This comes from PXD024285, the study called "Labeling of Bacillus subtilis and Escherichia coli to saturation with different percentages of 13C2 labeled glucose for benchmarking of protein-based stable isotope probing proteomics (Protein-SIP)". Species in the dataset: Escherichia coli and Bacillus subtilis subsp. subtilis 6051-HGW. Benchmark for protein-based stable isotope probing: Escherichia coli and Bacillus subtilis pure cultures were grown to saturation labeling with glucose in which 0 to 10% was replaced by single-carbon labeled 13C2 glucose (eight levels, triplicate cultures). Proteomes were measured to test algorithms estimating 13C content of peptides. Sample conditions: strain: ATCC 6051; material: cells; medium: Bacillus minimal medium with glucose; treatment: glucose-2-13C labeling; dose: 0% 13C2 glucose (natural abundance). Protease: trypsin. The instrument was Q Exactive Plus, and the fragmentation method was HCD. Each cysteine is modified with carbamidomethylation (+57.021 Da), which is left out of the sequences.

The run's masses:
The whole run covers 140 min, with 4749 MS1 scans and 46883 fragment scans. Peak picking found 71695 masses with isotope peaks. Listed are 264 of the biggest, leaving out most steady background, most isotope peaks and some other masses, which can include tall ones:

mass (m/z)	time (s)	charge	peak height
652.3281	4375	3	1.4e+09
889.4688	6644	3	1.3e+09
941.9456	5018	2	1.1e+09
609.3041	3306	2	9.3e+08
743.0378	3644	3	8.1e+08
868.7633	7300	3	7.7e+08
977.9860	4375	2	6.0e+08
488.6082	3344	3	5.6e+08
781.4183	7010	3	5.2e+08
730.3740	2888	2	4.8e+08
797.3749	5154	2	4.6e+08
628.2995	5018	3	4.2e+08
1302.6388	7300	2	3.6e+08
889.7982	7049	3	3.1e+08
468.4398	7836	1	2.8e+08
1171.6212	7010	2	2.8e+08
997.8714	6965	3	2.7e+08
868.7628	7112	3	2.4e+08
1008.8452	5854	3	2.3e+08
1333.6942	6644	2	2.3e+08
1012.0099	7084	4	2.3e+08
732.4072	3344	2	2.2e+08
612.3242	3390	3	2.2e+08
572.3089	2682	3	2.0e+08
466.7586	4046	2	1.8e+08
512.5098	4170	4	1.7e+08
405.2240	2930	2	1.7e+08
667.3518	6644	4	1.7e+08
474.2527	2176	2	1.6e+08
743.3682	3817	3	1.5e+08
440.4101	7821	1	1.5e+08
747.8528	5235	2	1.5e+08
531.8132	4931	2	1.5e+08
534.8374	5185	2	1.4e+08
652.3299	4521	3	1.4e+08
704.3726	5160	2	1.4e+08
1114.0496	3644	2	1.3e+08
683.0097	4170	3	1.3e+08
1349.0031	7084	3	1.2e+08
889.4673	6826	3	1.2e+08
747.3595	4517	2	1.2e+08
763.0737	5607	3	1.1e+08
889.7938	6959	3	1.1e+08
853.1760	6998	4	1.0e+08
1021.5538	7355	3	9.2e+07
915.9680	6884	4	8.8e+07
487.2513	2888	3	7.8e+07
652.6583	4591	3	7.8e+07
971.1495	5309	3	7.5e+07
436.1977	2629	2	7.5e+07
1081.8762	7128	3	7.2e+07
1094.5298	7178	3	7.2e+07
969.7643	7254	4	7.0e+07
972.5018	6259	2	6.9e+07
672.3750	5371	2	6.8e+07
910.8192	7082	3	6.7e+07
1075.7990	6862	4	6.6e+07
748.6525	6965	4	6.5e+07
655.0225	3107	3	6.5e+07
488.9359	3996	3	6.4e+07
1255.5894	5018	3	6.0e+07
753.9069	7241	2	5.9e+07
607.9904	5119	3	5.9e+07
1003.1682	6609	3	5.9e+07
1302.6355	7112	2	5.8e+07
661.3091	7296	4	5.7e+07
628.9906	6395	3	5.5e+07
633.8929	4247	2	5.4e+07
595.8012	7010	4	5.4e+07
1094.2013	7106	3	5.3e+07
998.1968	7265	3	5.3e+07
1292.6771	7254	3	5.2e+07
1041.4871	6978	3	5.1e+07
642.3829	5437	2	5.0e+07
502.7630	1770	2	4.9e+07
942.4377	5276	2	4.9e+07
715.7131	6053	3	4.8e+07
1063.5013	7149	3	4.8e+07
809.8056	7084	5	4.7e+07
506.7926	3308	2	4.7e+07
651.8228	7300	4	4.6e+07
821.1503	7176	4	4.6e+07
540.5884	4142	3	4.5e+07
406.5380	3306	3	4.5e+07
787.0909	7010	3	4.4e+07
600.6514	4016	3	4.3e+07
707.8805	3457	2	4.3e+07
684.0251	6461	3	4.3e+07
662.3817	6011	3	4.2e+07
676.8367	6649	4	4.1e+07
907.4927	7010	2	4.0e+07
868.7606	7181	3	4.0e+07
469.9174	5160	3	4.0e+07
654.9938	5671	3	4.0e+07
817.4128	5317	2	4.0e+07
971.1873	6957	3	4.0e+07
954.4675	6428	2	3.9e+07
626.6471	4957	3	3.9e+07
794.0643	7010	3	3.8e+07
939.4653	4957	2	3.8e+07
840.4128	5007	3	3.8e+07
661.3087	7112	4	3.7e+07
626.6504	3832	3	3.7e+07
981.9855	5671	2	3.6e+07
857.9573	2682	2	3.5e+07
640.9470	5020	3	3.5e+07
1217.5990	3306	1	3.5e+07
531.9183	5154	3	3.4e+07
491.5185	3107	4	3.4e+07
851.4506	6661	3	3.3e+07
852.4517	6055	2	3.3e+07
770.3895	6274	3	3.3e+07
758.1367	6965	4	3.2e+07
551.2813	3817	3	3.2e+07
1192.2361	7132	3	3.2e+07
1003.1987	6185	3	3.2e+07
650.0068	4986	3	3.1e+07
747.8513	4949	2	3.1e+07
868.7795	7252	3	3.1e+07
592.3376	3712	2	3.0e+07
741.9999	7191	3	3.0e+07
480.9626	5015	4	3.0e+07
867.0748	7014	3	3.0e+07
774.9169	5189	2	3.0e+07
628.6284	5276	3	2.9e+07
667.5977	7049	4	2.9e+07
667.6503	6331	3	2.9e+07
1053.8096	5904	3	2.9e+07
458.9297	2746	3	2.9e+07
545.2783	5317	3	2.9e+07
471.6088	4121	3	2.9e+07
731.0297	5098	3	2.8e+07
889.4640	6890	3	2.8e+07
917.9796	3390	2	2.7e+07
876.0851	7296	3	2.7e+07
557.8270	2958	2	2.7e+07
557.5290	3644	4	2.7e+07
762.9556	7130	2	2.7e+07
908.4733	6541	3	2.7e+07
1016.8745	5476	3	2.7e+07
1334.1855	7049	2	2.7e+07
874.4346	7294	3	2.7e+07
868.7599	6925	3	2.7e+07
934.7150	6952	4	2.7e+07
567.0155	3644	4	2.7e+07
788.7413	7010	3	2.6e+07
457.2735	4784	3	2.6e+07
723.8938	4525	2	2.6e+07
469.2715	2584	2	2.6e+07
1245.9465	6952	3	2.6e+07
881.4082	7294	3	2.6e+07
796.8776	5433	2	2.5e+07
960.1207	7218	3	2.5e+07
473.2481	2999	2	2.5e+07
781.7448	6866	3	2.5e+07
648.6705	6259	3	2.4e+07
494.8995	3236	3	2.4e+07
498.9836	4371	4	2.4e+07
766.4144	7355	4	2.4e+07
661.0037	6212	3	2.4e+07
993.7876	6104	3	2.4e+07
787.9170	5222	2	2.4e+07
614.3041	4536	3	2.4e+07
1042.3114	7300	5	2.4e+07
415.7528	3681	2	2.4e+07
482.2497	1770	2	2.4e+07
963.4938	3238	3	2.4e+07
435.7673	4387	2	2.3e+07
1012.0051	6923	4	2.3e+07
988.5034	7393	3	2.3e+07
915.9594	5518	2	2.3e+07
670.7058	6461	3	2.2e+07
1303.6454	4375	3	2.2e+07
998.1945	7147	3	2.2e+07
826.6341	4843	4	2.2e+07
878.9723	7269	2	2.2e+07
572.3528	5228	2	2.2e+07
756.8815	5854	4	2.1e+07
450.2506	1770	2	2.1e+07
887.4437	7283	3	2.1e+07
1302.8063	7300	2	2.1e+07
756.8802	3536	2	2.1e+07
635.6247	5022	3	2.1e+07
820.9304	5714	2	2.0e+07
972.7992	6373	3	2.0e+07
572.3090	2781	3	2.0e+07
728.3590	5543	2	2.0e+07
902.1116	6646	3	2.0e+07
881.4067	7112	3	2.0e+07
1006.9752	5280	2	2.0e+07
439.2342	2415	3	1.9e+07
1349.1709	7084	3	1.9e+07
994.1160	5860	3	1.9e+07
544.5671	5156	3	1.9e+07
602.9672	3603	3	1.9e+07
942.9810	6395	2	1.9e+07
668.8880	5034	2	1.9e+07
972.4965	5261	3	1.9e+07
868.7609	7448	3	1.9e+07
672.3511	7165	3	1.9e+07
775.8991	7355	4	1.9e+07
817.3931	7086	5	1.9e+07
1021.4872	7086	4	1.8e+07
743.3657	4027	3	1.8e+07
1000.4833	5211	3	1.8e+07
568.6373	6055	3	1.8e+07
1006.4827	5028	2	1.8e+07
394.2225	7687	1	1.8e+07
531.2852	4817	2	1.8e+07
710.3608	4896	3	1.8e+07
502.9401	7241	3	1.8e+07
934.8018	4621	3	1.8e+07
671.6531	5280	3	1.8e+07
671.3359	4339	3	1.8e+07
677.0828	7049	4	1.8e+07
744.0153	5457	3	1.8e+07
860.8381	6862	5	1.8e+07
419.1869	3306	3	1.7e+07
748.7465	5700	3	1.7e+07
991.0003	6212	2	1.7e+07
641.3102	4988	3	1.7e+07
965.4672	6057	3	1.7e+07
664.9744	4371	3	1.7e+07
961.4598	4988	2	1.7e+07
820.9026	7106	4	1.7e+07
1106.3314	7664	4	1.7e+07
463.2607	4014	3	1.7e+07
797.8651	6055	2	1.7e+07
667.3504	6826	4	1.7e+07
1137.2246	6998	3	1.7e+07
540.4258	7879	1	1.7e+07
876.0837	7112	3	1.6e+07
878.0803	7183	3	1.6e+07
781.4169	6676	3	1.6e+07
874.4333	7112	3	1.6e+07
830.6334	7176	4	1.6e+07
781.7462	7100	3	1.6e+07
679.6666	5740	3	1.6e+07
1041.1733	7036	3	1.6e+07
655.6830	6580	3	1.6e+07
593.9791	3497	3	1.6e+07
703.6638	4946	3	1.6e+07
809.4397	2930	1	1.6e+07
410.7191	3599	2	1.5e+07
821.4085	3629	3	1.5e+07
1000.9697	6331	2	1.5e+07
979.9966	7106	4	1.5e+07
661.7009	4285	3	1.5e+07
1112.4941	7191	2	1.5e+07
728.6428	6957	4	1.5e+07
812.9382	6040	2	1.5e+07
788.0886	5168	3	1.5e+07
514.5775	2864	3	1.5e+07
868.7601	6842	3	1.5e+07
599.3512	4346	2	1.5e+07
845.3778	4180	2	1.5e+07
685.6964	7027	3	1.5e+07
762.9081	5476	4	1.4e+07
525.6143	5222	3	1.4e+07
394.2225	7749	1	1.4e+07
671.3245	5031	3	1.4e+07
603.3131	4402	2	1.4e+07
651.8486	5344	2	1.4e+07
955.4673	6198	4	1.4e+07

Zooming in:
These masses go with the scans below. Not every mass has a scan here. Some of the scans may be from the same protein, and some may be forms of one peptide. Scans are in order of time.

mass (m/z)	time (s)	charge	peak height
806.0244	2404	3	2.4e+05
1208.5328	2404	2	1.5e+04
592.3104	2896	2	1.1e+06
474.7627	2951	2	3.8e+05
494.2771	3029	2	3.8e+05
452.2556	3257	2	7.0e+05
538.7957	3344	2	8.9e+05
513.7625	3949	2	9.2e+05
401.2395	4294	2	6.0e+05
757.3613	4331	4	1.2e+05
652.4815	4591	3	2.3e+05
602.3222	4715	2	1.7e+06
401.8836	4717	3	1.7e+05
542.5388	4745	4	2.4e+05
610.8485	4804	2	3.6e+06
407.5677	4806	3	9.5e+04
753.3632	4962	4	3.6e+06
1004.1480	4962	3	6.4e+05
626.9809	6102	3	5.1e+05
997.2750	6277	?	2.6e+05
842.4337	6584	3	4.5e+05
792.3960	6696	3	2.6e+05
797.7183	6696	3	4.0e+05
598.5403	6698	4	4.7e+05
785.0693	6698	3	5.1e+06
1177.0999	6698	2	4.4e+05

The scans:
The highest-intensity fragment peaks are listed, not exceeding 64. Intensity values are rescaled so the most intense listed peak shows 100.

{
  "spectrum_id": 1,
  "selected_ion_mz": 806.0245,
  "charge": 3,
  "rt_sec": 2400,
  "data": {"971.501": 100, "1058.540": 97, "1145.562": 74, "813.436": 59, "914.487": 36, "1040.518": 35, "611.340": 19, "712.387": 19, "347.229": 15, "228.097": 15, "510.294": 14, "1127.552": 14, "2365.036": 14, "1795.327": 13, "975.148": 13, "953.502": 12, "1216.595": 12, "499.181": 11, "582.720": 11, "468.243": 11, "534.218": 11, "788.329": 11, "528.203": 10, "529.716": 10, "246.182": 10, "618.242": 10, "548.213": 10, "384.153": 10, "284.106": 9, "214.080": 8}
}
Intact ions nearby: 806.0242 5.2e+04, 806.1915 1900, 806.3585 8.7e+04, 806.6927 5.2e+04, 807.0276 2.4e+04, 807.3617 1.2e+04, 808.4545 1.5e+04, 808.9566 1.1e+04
Fragment annotation: {"246.182": "y(2) +VK", "347.229": "y(3) +T", "510.294": "y(4) +Y", "611.340": "y(5) +T", "712.387": "y(6) +T", "813.436": "y(7) +T", "914.487": "y(8) +T", "971.501": "y(9) +G", "1058.540": "y(10) +S", "1145.562": "y(11) +S", "1216.595": "y(12) +A", "953.502": "y(9)-H2O", "1040.518": "y(10)-H2O", "1127.552": "y(11)-H2O", "228.097": "b(3)-H2O"}
Best hit: ASSGSSSSSSSSSNASSGTTTTYTVK (prob. 90%)

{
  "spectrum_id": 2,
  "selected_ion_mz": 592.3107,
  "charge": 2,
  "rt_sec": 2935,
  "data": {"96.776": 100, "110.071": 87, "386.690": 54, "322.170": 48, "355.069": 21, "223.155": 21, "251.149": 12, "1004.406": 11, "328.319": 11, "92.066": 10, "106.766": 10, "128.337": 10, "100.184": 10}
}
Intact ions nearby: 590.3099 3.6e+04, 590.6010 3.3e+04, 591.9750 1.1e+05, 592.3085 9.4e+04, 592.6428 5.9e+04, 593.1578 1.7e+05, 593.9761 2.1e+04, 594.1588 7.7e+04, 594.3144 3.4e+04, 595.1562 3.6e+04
Fragment annotation: {"322.170": "b(3) +[Gln->pyro-Glu]-QPI"}
Best hit: [Gln->pyro-Glu]-QPINGVSNIMK (prob. 60%); alternatively anything else (prob. 40%)

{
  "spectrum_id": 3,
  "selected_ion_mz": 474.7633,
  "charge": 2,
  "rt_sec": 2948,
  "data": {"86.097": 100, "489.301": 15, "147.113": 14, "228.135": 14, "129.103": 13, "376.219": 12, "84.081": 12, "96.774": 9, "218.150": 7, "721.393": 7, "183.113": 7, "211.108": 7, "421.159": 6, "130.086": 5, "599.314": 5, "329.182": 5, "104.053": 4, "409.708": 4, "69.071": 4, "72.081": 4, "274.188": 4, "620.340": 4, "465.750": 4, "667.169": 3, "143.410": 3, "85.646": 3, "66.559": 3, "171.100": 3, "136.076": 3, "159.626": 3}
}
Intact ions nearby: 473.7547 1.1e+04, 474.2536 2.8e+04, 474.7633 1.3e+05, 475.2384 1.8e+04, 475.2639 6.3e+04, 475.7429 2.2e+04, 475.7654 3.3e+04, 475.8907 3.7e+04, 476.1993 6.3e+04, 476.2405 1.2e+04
Fragment annotation: {"147.113": "y(1) +K", "218.150": "y(2) +A", "376.219": "y(4) +SA", "489.301": "y(5) +I", "620.340": "y(6) +M", "721.393": "y(7) +T", "228.135": "b(2) +IN", "329.182": "b(3) +T", "129.103": "y(1)-H2O", "130.086": "y(1)-NH3", "409.708": "y(8)-NH3^2", "211.108": "b(2)-NH3", "465.750": "precursor-H2O^2", "84.081": "K-NH3 immonium", "86.097": "L/I immonium", "104.053": "M immonium"}
Best hit: INTMISAAK (prob. 99%)

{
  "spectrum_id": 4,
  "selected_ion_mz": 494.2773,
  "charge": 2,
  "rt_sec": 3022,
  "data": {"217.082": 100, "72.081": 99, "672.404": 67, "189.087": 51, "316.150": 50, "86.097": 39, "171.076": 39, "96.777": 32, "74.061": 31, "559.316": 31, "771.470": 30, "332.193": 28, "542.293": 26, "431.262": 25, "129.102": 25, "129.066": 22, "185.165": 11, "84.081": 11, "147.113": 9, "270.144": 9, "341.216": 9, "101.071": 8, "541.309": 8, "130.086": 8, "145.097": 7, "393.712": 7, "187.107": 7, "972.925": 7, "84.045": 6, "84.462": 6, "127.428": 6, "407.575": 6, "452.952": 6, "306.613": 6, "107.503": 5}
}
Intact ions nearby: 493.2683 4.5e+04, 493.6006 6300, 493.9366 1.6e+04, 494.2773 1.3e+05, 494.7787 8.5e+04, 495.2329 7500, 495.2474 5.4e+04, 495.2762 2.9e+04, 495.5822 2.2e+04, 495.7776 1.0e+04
Fragment annotation: {"147.113": "y(1) +K", "332.193": "y(3) +GQ", "431.262": "y(4) +V", "559.316": "y(5) +Q", "672.404": "y(6) +L", "771.470": "y(7) +V", "217.082": "b(2) +TD", "316.150": "b(3) +V", "129.102": "y(1)-H2O", "130.086": "y(1)-NH3", "542.293": "y(5)-NH3", "74.061": "a(1)", "189.087": "a(2)", "341.216": "internal-VLQ", "72.081": "V immonium", "84.045": "Q-NH3 immonium", "84.081": "K-NH3 immonium", "86.097": "L/I immonium", "101.071": "Q immonium"}
Best hit: TDVLQVGQK (prob. 99%)

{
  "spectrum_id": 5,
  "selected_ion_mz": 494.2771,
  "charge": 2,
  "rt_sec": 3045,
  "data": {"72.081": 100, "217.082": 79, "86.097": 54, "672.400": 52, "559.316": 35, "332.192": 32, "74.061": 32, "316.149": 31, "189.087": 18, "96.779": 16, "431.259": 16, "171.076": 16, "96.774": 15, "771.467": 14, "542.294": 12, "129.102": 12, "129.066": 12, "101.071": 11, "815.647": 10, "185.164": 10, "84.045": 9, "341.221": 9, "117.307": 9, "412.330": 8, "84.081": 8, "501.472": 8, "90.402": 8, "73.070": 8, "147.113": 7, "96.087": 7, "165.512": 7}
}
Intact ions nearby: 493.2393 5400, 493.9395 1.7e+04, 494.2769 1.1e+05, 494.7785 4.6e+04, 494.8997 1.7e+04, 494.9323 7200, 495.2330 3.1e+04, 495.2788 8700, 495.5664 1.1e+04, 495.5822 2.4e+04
Same precursor as scan 4 and at about the same time. Shared peaks include that scan's b(2), b(3), y(1), y(3), y(4), y(5), y(6) and y(7).
Fragment annotation: {"147.113": "y(1) +K", "332.192": "y(3) +GQ", "431.259": "y(4) +V", "559.316": "y(5) +Q", "672.400": "y(6) +L", "771.467": "y(7) +V", "217.082": "b(2) +TD", "316.149": "b(3) +V", "129.102": "y(1)-H2O", "542.294": "y(5)-NH3", "74.061": "a(1)", "189.087": "a(2)", "72.081": "V immonium", "84.045": "Q-NH3 immonium", "84.081": "K-NH3 immonium", "86.097": "L/I immonium", "101.071": "Q immonium"}
Best hit: TDVLQVGQK (prob. 99%)

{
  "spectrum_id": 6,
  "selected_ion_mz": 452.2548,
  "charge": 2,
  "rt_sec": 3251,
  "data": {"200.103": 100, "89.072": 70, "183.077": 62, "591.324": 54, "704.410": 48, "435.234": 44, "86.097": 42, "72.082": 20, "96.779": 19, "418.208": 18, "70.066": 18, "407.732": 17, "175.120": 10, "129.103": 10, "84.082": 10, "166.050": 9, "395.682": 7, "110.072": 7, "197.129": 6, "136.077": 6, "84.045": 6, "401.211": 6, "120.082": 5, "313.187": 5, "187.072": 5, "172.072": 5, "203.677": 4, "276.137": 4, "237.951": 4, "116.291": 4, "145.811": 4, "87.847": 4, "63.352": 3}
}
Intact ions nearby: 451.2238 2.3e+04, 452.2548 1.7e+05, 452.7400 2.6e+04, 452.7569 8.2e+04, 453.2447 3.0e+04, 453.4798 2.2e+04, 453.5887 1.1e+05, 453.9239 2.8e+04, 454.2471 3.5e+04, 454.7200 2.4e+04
Fragment annotation: {"175.120": "y(1) +R", "435.234": "y(3) +PY", "591.324": "y(5) +GV", "704.410": "y(6) +L", "200.103": "b(2) +AQ", "313.187": "b(3) +L", "418.208": "y(3)-NH3", "183.077": "b(2)-NH3", "197.129": "internal-VP", "70.066": "P immonium", "72.082": "V immonium", "84.045": "Q-NH3 immonium", "86.097": "L/I immonium", "136.077": "Y immonium"}
Best hit: AQLGVPYR (prob. 99%)

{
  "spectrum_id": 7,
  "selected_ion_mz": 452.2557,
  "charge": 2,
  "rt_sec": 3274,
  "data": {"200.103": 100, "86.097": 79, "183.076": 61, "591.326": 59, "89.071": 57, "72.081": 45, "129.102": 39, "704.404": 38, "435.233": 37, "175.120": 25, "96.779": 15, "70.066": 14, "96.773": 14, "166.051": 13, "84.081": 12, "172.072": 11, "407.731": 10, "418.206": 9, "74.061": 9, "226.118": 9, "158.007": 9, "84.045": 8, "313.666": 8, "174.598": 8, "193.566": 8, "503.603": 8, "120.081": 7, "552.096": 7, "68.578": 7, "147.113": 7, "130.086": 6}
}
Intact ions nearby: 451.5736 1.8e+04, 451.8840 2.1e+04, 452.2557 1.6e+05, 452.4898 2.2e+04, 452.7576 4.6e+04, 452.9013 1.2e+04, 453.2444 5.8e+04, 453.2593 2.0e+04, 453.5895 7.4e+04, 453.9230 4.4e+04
The same precursor as scan 6 and at about the same time. Recurring here: that scan's b(2), y(1), y(3), y(5) and y(6).
Fragment annotation: {"175.120": "y(1) +R", "435.233": "y(3) +PY", "591.326": "y(5) +GV", "704.404": "y(6) +L", "200.103": "b(2) +AQ", "418.206": "y(3)-NH3", "183.076": "b(2)-NH3", "70.066": "P immonium", "72.081": "V immonium", "84.045": "Q-NH3 immonium", "86.097": "L/I immonium"}
Best hit: AQLGVPYR (prob. 98%)

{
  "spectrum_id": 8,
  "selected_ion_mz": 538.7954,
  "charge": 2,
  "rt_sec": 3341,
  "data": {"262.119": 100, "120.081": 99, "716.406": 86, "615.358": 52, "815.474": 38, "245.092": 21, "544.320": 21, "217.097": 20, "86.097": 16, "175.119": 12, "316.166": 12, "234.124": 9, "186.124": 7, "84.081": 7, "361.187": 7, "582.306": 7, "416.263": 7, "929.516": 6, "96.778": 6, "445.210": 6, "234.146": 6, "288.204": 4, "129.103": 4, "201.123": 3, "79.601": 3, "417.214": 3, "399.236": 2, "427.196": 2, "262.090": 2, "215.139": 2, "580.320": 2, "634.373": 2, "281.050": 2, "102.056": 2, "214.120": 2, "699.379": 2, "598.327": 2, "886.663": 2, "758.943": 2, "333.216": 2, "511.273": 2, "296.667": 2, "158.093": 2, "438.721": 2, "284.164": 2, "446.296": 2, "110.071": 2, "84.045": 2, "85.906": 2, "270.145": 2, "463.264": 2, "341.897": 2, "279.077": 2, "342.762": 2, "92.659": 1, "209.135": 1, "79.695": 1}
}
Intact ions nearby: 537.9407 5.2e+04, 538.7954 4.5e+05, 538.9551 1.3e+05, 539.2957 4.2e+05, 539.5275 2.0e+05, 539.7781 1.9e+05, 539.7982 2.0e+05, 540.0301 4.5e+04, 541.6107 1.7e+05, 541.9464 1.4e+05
Fragment annotation: {"175.119": "y(1) +R", "288.204": "y(2) +I", "416.263": "y(3) +Q", "544.320": "y(4) +Q", "615.358": "y(5) +A", "716.406": "y(6) +T", "815.474": "y(7) +V", "929.516": "y(8) +N", "262.119": "b(2) +FN", "361.187": "b(3) +V", "158.093": "y(1)-NH3", "399.236": "y(3)-NH3", "598.327": "y(5)-NH3", "699.379": "y(6)-NH3", "245.092": "b(2)-NH3", "445.210": "b(4)-NH3", "234.124": "a(2)", "186.124": "internal-NV-CO", "201.123": "internal-VT", "214.120": "internal-NV", "84.045": "Q-NH3 immonium", "86.097": "L/I immonium", "120.081": "F immonium"}
Best hit: FNVTAQQIR (prob. 99%)

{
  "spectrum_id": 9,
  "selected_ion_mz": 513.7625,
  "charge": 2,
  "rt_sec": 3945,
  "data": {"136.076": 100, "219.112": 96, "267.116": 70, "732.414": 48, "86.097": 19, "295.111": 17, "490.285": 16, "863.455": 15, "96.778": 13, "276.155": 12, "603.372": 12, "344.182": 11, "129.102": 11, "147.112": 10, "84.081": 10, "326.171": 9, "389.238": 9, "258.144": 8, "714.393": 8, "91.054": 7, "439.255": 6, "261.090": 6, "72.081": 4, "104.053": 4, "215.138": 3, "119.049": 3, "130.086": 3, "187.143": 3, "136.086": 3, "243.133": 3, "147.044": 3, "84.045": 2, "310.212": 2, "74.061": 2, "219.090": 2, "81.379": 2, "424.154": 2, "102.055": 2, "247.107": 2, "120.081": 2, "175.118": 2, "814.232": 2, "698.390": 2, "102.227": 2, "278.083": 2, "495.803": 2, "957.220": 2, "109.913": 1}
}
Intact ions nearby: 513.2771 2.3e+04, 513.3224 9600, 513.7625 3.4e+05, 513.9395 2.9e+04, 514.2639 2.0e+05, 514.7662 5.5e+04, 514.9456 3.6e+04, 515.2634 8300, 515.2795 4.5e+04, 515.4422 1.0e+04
Fragment annotation: {"147.112": "y(1) +K", "276.155": "y(2) +E", "389.238": "y(3) +I", "490.285": "y(4) +T", "603.372": "y(5) +L", "732.414": "y(6) +E", "863.455": "y(7) +M", "295.111": "b(2) +YM", "424.154": "b(3) +E", "129.102": "y(1)-H2O", "130.086": "y(1)-NH3", "258.144": "y(2)-H2O", "267.116": "a(2)", "187.143": "internal-LT-CO", "215.138": "internal-LT", "243.133": "internal-EL", "261.090": "internal-ME", "326.171": "internal-ELT-H2O", "344.182": "internal-ELT", "74.061": "T immonium", "84.045": "E-H2O immonium", "84.081": "K-NH3 immonium", "86.097": "L/I immonium", "102.055": "E immonium", "104.053": "M immonium", "136.076": "Y immonium"}
Best hit: YMELTIEK (prob. 99%)

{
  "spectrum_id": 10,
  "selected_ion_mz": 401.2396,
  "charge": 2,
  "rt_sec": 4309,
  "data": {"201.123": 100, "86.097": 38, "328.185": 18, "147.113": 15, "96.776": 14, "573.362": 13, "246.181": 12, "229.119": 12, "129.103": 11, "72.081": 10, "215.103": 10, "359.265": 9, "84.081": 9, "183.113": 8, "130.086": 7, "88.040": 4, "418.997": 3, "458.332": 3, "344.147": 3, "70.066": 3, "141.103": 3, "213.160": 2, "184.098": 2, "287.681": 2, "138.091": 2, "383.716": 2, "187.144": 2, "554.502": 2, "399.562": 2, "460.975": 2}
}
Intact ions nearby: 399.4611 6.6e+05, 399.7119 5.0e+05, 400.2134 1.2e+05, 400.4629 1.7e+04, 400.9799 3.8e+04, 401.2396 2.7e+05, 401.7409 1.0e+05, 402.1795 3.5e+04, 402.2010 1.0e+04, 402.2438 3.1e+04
Fragment annotation: {"147.113": "y(1) +K", "246.181": "y(2) +V", "359.265": "y(3) +L", "458.332": "y(4) +V", "573.362": "y(5) +D", "229.119": "b(2) +DL", "344.147": "b(3) +D", "129.103": "y(1)-H2O", "130.086": "y(1)-NH3", "88.040": "a(1)", "201.123": "a(2)", "213.160": "internal-VL", "215.103": "internal-DV", "328.185": "internal-LDV", "72.081": "V immonium", "84.081": "K-NH3 immonium", "86.097": "L/I immonium"}
Best hit: DLDVLVK (prob. 95%)

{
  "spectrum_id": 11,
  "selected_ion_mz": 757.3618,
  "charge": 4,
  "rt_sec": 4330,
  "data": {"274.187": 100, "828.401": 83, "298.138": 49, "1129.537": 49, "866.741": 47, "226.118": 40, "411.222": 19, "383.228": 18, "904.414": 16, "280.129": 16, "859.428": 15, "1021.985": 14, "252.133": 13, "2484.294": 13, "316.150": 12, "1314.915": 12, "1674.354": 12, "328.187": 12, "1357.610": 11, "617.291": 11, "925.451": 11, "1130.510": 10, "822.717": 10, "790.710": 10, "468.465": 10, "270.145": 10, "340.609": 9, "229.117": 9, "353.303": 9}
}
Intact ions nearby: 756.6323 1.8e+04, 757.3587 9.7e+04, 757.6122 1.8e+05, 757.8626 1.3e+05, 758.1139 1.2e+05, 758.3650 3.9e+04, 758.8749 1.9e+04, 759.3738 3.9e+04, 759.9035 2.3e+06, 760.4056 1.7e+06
Fragment annotation: {"274.187": "y(2) +VR", "859.428": "y(7)", "1357.610": "y(11)", "1021.985": "y(17)^2", "1129.537": "y(20)^2 +GSA", "828.401": "y(22)^3 +PQ", "866.741": "y(23)^3 +D", "316.150": "b(3) +ESV", "298.138": "b(3)-H2O", "411.222": "b(4)-H2O", "226.118": "internal-PQ", "229.117": "internal-LD", "328.187": "internal-VLD"}
Best hit: ESVLDPQGSAVQHALHSM[Oxidation]TYNEVQDVR (prob. 90%)

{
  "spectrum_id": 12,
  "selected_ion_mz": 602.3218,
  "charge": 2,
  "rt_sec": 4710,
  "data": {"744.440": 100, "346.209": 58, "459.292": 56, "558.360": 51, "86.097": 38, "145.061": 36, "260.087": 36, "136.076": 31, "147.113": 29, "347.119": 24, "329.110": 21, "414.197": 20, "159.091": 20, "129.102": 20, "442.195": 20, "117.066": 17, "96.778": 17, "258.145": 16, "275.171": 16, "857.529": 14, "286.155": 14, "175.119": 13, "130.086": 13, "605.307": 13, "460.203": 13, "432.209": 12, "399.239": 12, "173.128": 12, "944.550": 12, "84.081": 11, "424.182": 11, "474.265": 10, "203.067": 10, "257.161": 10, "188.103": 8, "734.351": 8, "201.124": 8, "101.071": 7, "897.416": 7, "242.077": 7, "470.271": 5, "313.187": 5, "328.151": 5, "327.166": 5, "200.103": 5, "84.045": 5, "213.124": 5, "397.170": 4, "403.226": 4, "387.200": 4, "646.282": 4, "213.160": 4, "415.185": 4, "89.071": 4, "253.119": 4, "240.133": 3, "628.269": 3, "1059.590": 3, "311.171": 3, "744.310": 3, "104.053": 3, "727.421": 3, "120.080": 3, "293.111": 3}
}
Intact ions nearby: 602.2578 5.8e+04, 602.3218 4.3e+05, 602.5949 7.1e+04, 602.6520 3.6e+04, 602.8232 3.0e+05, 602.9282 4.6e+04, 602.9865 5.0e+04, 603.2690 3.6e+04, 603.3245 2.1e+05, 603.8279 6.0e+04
Fragment annotation: {"147.113": "y(1) +K", "275.171": "y(2) +Q", "346.209": "y(3) +A", "459.292": "y(4) +I", "558.360": "y(5) +V", "744.440": "y(6) +W", "857.529": "y(7) +L", "944.550": "y(8) +S", "1059.590": "y(9) +D", "145.061": "b(2) +SG", "260.087": "b(3) +D", "347.119": "b(4) +S", "460.203": "b(5) +L", "646.282": "b(6) +W", "129.102": "y(1)-H2O", "130.086": "y(1)-NH3", "257.161": "y(2)-H2O", "258.145": "y(2)-NH3", "242.077": "b(3)-H2O", "329.110": "b(4)-H2O", "442.195": "b(5)-H2O", "628.269": "b(6)-H2O", "117.066": "a(2)", "432.209": "a(5)", "173.128": "internal-SL-CO", "200.103": "internal-AQ", "201.124": "internal-SL", "203.067": "internal-DS", "213.160": "internal-VI", "286.155": "internal-WV", "313.187": "internal-IAQ", "387.200": "internal-SLW", "399.239": "internal-LWV", "84.045": "Q-NH3 immonium", "84.081": "K-NH3 immonium", "86.097": "L/I immonium", "101.071": "Q immonium", "159.091": "W immonium"}
Best hit: SGDSLWVIAQK (prob. 99%)

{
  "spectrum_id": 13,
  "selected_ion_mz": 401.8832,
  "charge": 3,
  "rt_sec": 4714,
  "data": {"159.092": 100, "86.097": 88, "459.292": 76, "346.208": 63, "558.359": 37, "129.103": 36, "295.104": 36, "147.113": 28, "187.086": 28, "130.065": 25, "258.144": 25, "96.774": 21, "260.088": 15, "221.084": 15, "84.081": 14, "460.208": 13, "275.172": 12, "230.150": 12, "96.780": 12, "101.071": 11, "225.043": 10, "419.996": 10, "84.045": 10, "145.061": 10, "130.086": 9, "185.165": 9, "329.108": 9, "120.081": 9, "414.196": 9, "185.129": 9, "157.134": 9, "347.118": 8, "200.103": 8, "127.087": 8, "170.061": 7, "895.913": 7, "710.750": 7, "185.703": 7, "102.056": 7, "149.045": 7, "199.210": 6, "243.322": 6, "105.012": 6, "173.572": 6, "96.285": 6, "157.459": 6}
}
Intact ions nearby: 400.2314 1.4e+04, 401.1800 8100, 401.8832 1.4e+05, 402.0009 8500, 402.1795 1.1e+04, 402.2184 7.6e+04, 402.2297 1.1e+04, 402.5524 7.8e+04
Same neutral mass as scan 12, in a different charge state and at about the same time. The peaks in common include that scan's b(3), b(4), b(5), y(1), y(2), y(3), y(4) and y(5).
Fragment annotation: {"147.113": "y(1) +K", "275.172": "y(2) +Q", "346.208": "y(3) +A", "459.292": "y(4) +I", "230.150": "y(4)^2", "558.359": "y(5) +V", "145.061": "b(2) +SG", "260.088": "b(3) +D", "347.118": "b(4) +S", "460.208": "b(5) +L", "129.103": "y(1)-H2O", "130.086": "y(1)-NH3", "258.144": "y(2)-NH3", "329.108": "b(4)-H2O", "157.134": "internal-IA-CO", "185.129": "internal-IA", "200.103": "internal-AQ", "84.045": "Q-NH3 immonium", "84.081": "K-NH3 immonium", "86.097": "L/I immonium", "101.071": "Q immonium", "159.092": "W immonium"}
Best hit: SGDSLWVIAQK (prob. 99%)

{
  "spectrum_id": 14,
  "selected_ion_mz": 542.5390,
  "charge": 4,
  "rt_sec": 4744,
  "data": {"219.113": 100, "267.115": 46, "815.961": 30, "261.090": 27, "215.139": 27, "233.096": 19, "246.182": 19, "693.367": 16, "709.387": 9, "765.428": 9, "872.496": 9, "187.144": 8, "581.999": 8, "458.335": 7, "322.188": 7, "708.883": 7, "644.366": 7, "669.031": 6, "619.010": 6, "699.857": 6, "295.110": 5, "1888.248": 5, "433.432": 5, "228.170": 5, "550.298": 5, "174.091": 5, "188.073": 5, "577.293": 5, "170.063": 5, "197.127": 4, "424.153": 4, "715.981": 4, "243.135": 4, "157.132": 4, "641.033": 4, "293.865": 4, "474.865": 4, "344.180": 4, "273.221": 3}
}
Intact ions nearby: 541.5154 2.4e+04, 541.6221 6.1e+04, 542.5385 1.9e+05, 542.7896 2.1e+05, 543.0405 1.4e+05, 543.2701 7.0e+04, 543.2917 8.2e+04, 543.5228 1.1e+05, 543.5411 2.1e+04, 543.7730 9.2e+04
Fragment annotation: {"246.182": "y(2) +VK", "458.335": "y(4) +VL", "644.366": "y(11)^2", "708.883": "y(12)^2 +E", "765.428": "y(13)^2 +I", "815.961": "y(14)^2 +T", "872.496": "y(15)^2 +L", "581.999": "y(15)^3", "295.110": "b(2) +YM", "424.153": "b(3) +E", "228.170": "y(2)-H2O", "267.115": "a(2)", "344.180": "internal-ELT", "709.387": "y(12)^2 M+1"}
Best hit: YMELTIEKSDRDLDVLVK (prob. 90%)

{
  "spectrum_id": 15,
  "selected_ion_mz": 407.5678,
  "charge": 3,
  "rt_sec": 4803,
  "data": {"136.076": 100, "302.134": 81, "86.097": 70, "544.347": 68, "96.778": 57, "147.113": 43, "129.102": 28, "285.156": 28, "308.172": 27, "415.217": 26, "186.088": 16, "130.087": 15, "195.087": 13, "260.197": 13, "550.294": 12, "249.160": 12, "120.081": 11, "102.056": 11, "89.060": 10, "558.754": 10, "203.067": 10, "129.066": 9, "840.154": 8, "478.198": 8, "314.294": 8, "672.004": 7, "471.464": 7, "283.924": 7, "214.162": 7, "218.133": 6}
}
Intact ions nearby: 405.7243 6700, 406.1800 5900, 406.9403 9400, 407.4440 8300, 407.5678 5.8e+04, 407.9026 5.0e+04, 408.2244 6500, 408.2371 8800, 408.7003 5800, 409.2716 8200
Fragment annotation: {"147.113": "y(1) +K", "260.197": "y(2) +L", "544.347": "y(5) +GQV", "203.067": "b(2) +SD", "302.134": "b(3) +V", "415.217": "b(4) +L", "129.102": "y(1)-H2O", "130.087": "y(1)-NH3", "186.088": "internal-GQ", "285.156": "internal-VGQ", "86.097": "L/I immonium", "136.076": "Y immonium"}
Best hit: SDVLYVGQVLK (prob. 99%)

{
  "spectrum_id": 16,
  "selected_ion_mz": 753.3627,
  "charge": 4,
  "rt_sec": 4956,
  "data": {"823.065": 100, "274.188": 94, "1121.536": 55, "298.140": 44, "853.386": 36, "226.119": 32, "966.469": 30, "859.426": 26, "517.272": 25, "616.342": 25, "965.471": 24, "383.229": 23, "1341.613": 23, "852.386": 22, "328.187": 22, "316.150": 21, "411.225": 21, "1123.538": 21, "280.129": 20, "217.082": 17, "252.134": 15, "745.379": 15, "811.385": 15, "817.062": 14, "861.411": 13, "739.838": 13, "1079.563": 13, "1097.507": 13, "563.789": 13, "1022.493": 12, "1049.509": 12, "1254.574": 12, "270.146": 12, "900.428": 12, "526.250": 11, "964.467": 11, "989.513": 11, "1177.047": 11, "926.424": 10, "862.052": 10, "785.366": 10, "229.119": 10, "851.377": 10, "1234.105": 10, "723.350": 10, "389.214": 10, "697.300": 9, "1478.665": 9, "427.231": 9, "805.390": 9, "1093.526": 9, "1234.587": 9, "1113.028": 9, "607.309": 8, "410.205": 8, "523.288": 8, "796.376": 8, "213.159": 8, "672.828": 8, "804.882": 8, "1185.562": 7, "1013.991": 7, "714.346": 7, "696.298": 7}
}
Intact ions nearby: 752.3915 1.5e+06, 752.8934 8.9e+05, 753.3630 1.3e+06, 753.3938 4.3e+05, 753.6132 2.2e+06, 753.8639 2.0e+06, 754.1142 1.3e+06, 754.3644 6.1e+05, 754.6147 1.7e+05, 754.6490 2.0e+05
Relative to scan 11, this peptide measures about 16.00 Da lighter. Recurring here: that scan's b(3), y(2) and y(7). Moved by the same mass, divided by the ion's charge: that scan's y(11) to 1341.613, y(17)^2 to 1013.991, y(20)^2 to 1121.536, y(22)^3 to 823.065, y(23)^3 to 861.411.
Fragment annotation: {"274.188": "y(2) +VR", "389.214": "y(3) +D", "517.272": "y(4) +Q", "616.342": "y(5) +V", "745.379": "y(6) +E", "859.426": "y(7) +N", "1022.493": "y(8) +Y", "1123.538": "y(9) +T", "1254.574": "y(10) +M", "1341.613": "y(11) +S", "1478.665": "y(12) +H", "739.838": "y(12)^2", "796.376": "y(13)^2 +L", "900.428": "y(15)^2 +HA", "1013.991": "y(17)^2 +VQ", "1049.509": "y(18)^2 +A", "1121.536": "y(20)^2 +GS", "1185.562": "y(21)^2 +Q", "823.065": "y(22)^3 +P", "861.411": "y(23)^3 +D", "217.082": "b(2) +ES", "316.150": "b(3) +V", "1113.028": "y(20)-NH3^2", "1177.047": "y(21)-NH3^2", "298.140": "b(3)-H2O", "411.225": "b(4)-H2O", "526.250": "b(5)-H2O", "213.159": "internal-VL", "226.119": "internal-PQ", "229.119": "internal-LD", "328.187": "internal-VLD"}
Best hit: ESVLDPQGSAVQHALHSMTYNEVQDVR (prob. 99%)

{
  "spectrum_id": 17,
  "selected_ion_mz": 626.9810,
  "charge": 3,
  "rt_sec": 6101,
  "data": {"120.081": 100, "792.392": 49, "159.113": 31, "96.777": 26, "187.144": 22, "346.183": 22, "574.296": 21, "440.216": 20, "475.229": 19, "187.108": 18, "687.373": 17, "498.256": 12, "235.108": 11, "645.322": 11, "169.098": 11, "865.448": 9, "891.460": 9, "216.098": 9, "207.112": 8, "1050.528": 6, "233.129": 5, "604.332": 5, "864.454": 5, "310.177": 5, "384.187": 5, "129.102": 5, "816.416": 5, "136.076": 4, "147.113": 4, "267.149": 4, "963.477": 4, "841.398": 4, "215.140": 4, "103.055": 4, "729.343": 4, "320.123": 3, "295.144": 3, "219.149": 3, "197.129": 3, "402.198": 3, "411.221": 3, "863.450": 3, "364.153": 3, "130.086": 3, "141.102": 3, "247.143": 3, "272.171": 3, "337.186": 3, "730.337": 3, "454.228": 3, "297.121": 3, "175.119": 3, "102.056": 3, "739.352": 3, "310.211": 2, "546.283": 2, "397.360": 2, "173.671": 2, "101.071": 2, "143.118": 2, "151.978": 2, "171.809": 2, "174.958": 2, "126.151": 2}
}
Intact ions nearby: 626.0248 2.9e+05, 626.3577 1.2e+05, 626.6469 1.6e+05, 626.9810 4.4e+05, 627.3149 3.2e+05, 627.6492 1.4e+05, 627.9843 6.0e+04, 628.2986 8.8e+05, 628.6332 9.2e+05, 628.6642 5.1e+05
Fragment annotation: {"147.113": "y(1) +K", "310.177": "y(2) +Y", "411.221": "y(3) +T", "498.256": "y(4) +S", "645.322": "y(5) +F", "792.392": "y(6) +F", "891.460": "y(7) +V", "187.108": "b(2) +SV", "402.198": "b(4) +SQ", "841.398": "b(9)", "129.102": "y(1)-H2O", "130.086": "y(1)-NH3", "169.098": "b(2)-H2O", "384.187": "b(4)-H2O", "159.113": "a(2)", "207.112": "internal-FS-CO", "216.098": "internal-SQ", "219.149": "internal-FV-CO", "235.108": "internal-FS", "247.143": "internal-FV", "267.149": "internal-FF-CO", "295.144": "internal-FF", "320.123": "internal-GDF", "440.216": "internal-PAVGD", "101.071": "Q immonium", "120.081": "F immonium", "136.076": "Y immonium"}
Best hit: SVSQPAVGDFVFFSTYK (prob. 99%)
Probable second peptide in the scan: TLEEGQAVSFEIVEGNR, 3+, precursor 626.65. Ions: y(1) 175.119, b(2) 215.140, y(3) 346.183, y(4) 475.229, y(5) 574.296, y(6) 687.373, b(7) 729.343, y(7) 816.416, y(9) 1050.528

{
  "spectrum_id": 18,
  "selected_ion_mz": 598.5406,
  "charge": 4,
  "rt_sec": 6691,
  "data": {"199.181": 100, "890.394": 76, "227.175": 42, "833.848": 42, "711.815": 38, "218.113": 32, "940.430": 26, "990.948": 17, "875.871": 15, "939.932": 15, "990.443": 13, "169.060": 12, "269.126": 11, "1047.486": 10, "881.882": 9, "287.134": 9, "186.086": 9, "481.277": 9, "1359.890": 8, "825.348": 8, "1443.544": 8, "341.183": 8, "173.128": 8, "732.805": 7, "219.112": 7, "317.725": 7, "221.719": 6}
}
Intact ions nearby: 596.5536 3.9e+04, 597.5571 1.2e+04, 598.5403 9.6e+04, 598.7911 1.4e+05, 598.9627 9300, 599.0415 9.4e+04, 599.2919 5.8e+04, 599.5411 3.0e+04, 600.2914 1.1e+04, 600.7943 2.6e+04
Fragment annotation: {"218.113": "y(2) +AQ", "711.815": "y(11)^2", "833.848": "y(13)^2 +ED", "890.394": "y(14)^2 +I", "939.932": "y(15)^2 +V", "990.443": "y(16)^2 +T", "1047.486": "y(17)^2 +N", "227.175": "b(2) +LL", "825.348": "y(13)-NH3^2", "881.882": "y(14)-NH3^2", "199.181": "a(2)", "186.086": "internal-AN", "269.126": "internal-ANT-H2O", "287.134": "internal-ANT", "940.430": "y(15)^2 M+1", "990.948": "y(16)^2 M+1"}
Best hit: LLANTVIEDYRYEVEEVVAQ + a calcium ion in place of two protons (+37.947 Da) (site open) (prob. 40%); alternatively anything else (prob. 60%)

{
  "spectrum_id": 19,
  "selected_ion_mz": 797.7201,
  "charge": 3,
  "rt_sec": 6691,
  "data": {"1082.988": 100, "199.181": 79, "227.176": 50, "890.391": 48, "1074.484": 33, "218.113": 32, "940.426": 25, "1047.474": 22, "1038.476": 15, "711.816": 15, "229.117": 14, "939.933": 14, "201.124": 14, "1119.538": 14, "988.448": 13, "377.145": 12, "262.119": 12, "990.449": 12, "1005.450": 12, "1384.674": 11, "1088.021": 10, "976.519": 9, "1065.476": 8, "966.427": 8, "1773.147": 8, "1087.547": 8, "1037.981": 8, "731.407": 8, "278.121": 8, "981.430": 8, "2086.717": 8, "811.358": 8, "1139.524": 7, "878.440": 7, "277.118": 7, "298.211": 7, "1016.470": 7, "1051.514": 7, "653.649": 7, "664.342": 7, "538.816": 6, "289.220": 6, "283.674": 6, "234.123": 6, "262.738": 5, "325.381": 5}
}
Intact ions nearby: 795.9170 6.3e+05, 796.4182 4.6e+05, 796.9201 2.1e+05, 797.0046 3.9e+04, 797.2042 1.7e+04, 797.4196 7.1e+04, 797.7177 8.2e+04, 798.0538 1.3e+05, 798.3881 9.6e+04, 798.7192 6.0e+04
Fragment annotation: {"218.113": "y(2) +AQ", "811.358": "y(7)", "711.816": "y(11)^2", "890.391": "y(14)^2 +IED", "939.933": "y(15)^2 +V", "990.449": "y(16)^2 +T", "1047.474": "y(17)^2 +N", "1082.988": "y(18)^2 +A", "1139.524": "y(19)^2 +L", "227.176": "b(2) +LL", "298.211": "b(3) +A", "988.448": "b(16)^2", "1037.981": "b(17)^2 +V", "981.430": "y(16)-H2O^2", "1038.476": "y(17)-H2O^2", "1074.484": "y(18)-NH3^2", "199.181": "a(2)", "201.124": "internal-TV", "229.117": "internal-EV"}
Best hit: LLANTVIEDYRYEVEEVVAQ plus a potassium ion in place of a proton (+37.956 Da), site not determined (prob. 90%)

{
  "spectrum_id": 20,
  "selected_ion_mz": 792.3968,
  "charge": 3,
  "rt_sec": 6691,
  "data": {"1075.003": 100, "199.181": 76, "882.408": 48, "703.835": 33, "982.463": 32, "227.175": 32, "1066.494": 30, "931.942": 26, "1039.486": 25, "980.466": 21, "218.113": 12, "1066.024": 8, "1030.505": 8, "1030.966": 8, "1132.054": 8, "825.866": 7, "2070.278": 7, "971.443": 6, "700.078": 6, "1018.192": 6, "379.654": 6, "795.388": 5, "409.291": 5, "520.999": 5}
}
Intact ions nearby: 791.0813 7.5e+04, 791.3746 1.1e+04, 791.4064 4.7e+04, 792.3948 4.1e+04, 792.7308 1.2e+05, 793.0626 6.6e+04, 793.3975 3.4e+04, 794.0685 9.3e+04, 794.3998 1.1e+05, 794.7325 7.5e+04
Against scan 19, the neutral mass is about 15.97 Da lighter. The peaks in common include scan 19's b(2) and y(2). Moved by the same mass, divided by the ion's charge: scan 19's b(16)^2 to 980.466, y(7) to 795.388, y(11)^2 to 703.835, y(14)^2 to 882.408, y(15)^2 to 931.942.
Fragment annotation: {"218.113": "y(2) +AQ", "795.388": "y(7)", "703.835": "y(11)^2", "825.866": "y(13)^2 +ED", "882.408": "y(14)^2 +I", "931.942": "y(15)^2 +V", "982.463": "y(16)^2 +T", "1039.486": "y(17)^2 +N", "1075.003": "y(18)^2 +A", "227.175": "b(2) +LL", "980.466": "b(16)^2", "1030.966": "y(17)-NH3^2", "1066.494": "y(18)-NH3^2", "199.181": "a(2)"}
Best hit: LLANTVIEDYRYEVEEVVAQ, carrying a sodium ion in place of a proton (+21.982 Da) at an undetermined site (prob. 90%)

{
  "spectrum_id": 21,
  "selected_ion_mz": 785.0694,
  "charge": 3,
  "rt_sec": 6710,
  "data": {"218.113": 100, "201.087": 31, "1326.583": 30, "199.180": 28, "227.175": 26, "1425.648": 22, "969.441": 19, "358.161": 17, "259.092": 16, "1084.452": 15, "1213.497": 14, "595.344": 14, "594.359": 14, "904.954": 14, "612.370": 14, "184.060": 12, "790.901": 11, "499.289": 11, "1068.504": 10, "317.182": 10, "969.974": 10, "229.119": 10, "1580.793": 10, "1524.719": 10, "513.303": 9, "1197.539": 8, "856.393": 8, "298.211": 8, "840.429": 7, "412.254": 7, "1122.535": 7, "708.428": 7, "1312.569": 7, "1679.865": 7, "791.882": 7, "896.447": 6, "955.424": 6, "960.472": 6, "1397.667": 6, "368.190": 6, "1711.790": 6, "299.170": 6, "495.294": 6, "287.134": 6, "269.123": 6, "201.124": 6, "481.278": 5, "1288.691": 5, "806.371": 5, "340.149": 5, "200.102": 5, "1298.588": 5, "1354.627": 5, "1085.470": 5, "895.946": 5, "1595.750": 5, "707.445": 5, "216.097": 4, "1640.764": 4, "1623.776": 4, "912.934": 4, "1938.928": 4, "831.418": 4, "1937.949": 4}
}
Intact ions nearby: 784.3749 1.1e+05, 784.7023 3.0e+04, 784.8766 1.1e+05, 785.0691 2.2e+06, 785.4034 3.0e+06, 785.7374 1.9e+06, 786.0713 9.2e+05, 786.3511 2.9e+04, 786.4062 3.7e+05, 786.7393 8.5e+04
Compared with scan 19, this peptide measures about 37.95 Da lighter. Shared peaks include scan 19's b(2), b(3) and y(2).
Fragment annotation: {"218.113": "y(2) +AQ", "317.182": "y(3) +V", "227.175": "b(2) +LL", "298.211": "b(3) +A", "412.254": "b(4) +N", "513.303": "b(5) +T", "612.370": "b(6) +V", "1288.691": "b(11)", "1580.793": "b(13) +YE", "790.901": "b(13)^2", "1679.865": "b(14) +V", "840.429": "b(14)^2", "904.954": "b(15)^2 +E", "1937.949": "b(16) +E", "200.102": "y(2)-H2O", "201.087": "y(2)-NH3", "299.170": "y(3)-H2O", "495.294": "b(5)-H2O", "594.359": "b(6)-H2O", "595.344": "b(6)-NH3", "707.445": "b(7)-H2O", "708.428": "b(7)-NH3", "895.946": "b(15)-H2O^2", "896.447": "b(15)-NH3^2", "960.472": "b(16)-H2O^2", "199.180": "a(2)", "201.124": "internal-TV", "216.097": "internal-NT", "229.119": "internal-EV", "259.092": "internal-EE", "269.123": "internal-ANT-H2O", "287.134": "internal-ANT", "340.149": "internal-IED-H2O", "358.161": "internal-IED"}
Best hit: LLANTVIEDYRYEVEEVVAQ (prob. 99%)

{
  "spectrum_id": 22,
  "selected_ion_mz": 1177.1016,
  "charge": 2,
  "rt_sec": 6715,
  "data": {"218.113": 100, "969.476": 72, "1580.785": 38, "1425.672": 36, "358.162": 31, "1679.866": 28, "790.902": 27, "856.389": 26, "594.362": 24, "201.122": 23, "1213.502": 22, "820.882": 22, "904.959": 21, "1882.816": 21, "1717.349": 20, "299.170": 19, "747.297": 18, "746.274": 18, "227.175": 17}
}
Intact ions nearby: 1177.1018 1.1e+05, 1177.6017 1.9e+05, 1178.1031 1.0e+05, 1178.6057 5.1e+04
The same neutral mass as scan 21, at another charge and at about the same time. Recurring here: scan 21's b(2), b(13), b(13)^2, b(14), b(15)^2 and y(2).
Fragment annotation: {"218.113": "y(2) +AQ", "227.175": "b(2) +LL", "1580.785": "b(13)", "790.902": "b(13)^2", "1679.866": "b(14) +V", "904.959": "b(15)^2 +E", "969.476": "b(16)^2 +E", "299.170": "y(3)-H2O", "594.362": "b(6)-H2O", "201.122": "internal-TV", "358.162": "internal-IED"}
Best hit: LLANTVIEDYRYEVEEVVAQ (prob. 90%)

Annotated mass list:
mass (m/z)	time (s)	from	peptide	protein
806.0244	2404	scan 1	ASSGSSSSSSSSSNASSGTTTTYTVK	lytF
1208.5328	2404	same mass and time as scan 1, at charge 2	ASSGSSSSSSSSSNASSGTTTTYTVK	lytF
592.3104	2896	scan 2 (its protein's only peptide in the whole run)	[Gln->pyro-Glu]-QPINGVSNIMK (uncertain)	mtaB, if the peptide is right (rests on one peptide)
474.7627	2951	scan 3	INTMISAAK	lytF
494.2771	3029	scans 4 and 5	TDVLQVGQK	lytF
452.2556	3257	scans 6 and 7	AQLGVPYR	lytF
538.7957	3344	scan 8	FNVTAQQIR	lytF
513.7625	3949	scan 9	YMELTIEK	purS
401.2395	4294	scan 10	DLDVLVK	purS
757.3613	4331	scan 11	ESVLDPQGSAVQHALHSM[Oxidation]TYNEVQDVR	purS
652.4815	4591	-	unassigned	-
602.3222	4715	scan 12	SGDSLWVIAQK	lytF
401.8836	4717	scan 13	SGDSLWVIAQK	lytF
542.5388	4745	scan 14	YMELTIEKSDRDLDVLVK	purS
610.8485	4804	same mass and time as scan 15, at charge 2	SDVLYVGQVLK	lytF
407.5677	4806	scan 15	SDVLYVGQVLK	lytF
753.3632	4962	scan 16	ESVLDPQGSAVQHALHSMTYNEVQDVR	purS
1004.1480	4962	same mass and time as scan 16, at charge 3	ESVLDPQGSAVQHALHSMTYNEVQDVR	purS
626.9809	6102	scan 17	SVSQPAVGDFVFFSTYK	lytF
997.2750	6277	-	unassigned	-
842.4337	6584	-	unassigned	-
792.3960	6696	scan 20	LLANTVIEDYRYEVEEVVAQ and a sodium ion in place of a proton (+21.982 Da), position not fixed by the fragments	purS
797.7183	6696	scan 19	LLANTVIEDYRYEVEEVVAQ with a potassium ion in place of a proton (+37.956 Da); the site is not settled	purS
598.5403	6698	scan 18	LLANTVIEDYRYEVEEVVAQ, carrying a calcium ion in place of two protons (+37.947 Da) at an undetermined site (only a guess)	purS, if the peptide is right
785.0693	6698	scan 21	LLANTVIEDYRYEVEEVVAQ	purS
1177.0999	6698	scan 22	LLANTVIEDYRYEVEEVVAQ	purS

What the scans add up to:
- Scans 1, 3, 4, 5, 6, 7, 8, 12, 13, 15 and 17: 8 peptides of Peptidoglycan endopeptidase LytF (lytF, O07532). These scans cover residues 272-282, 287-332, 339-347, 373-389 and 428-444 of its 488 residues.
- Scans 9, 10, 11, 14, 16, 19, 20, 21 and 22: 5 peptides of Phosphoribosylformylglycinamidine synthase subunit PurS (purS, P12049). These scans cover residues 12-38, 42-59 and 65-84 of its 84 residues. Scan 18 may belong here too.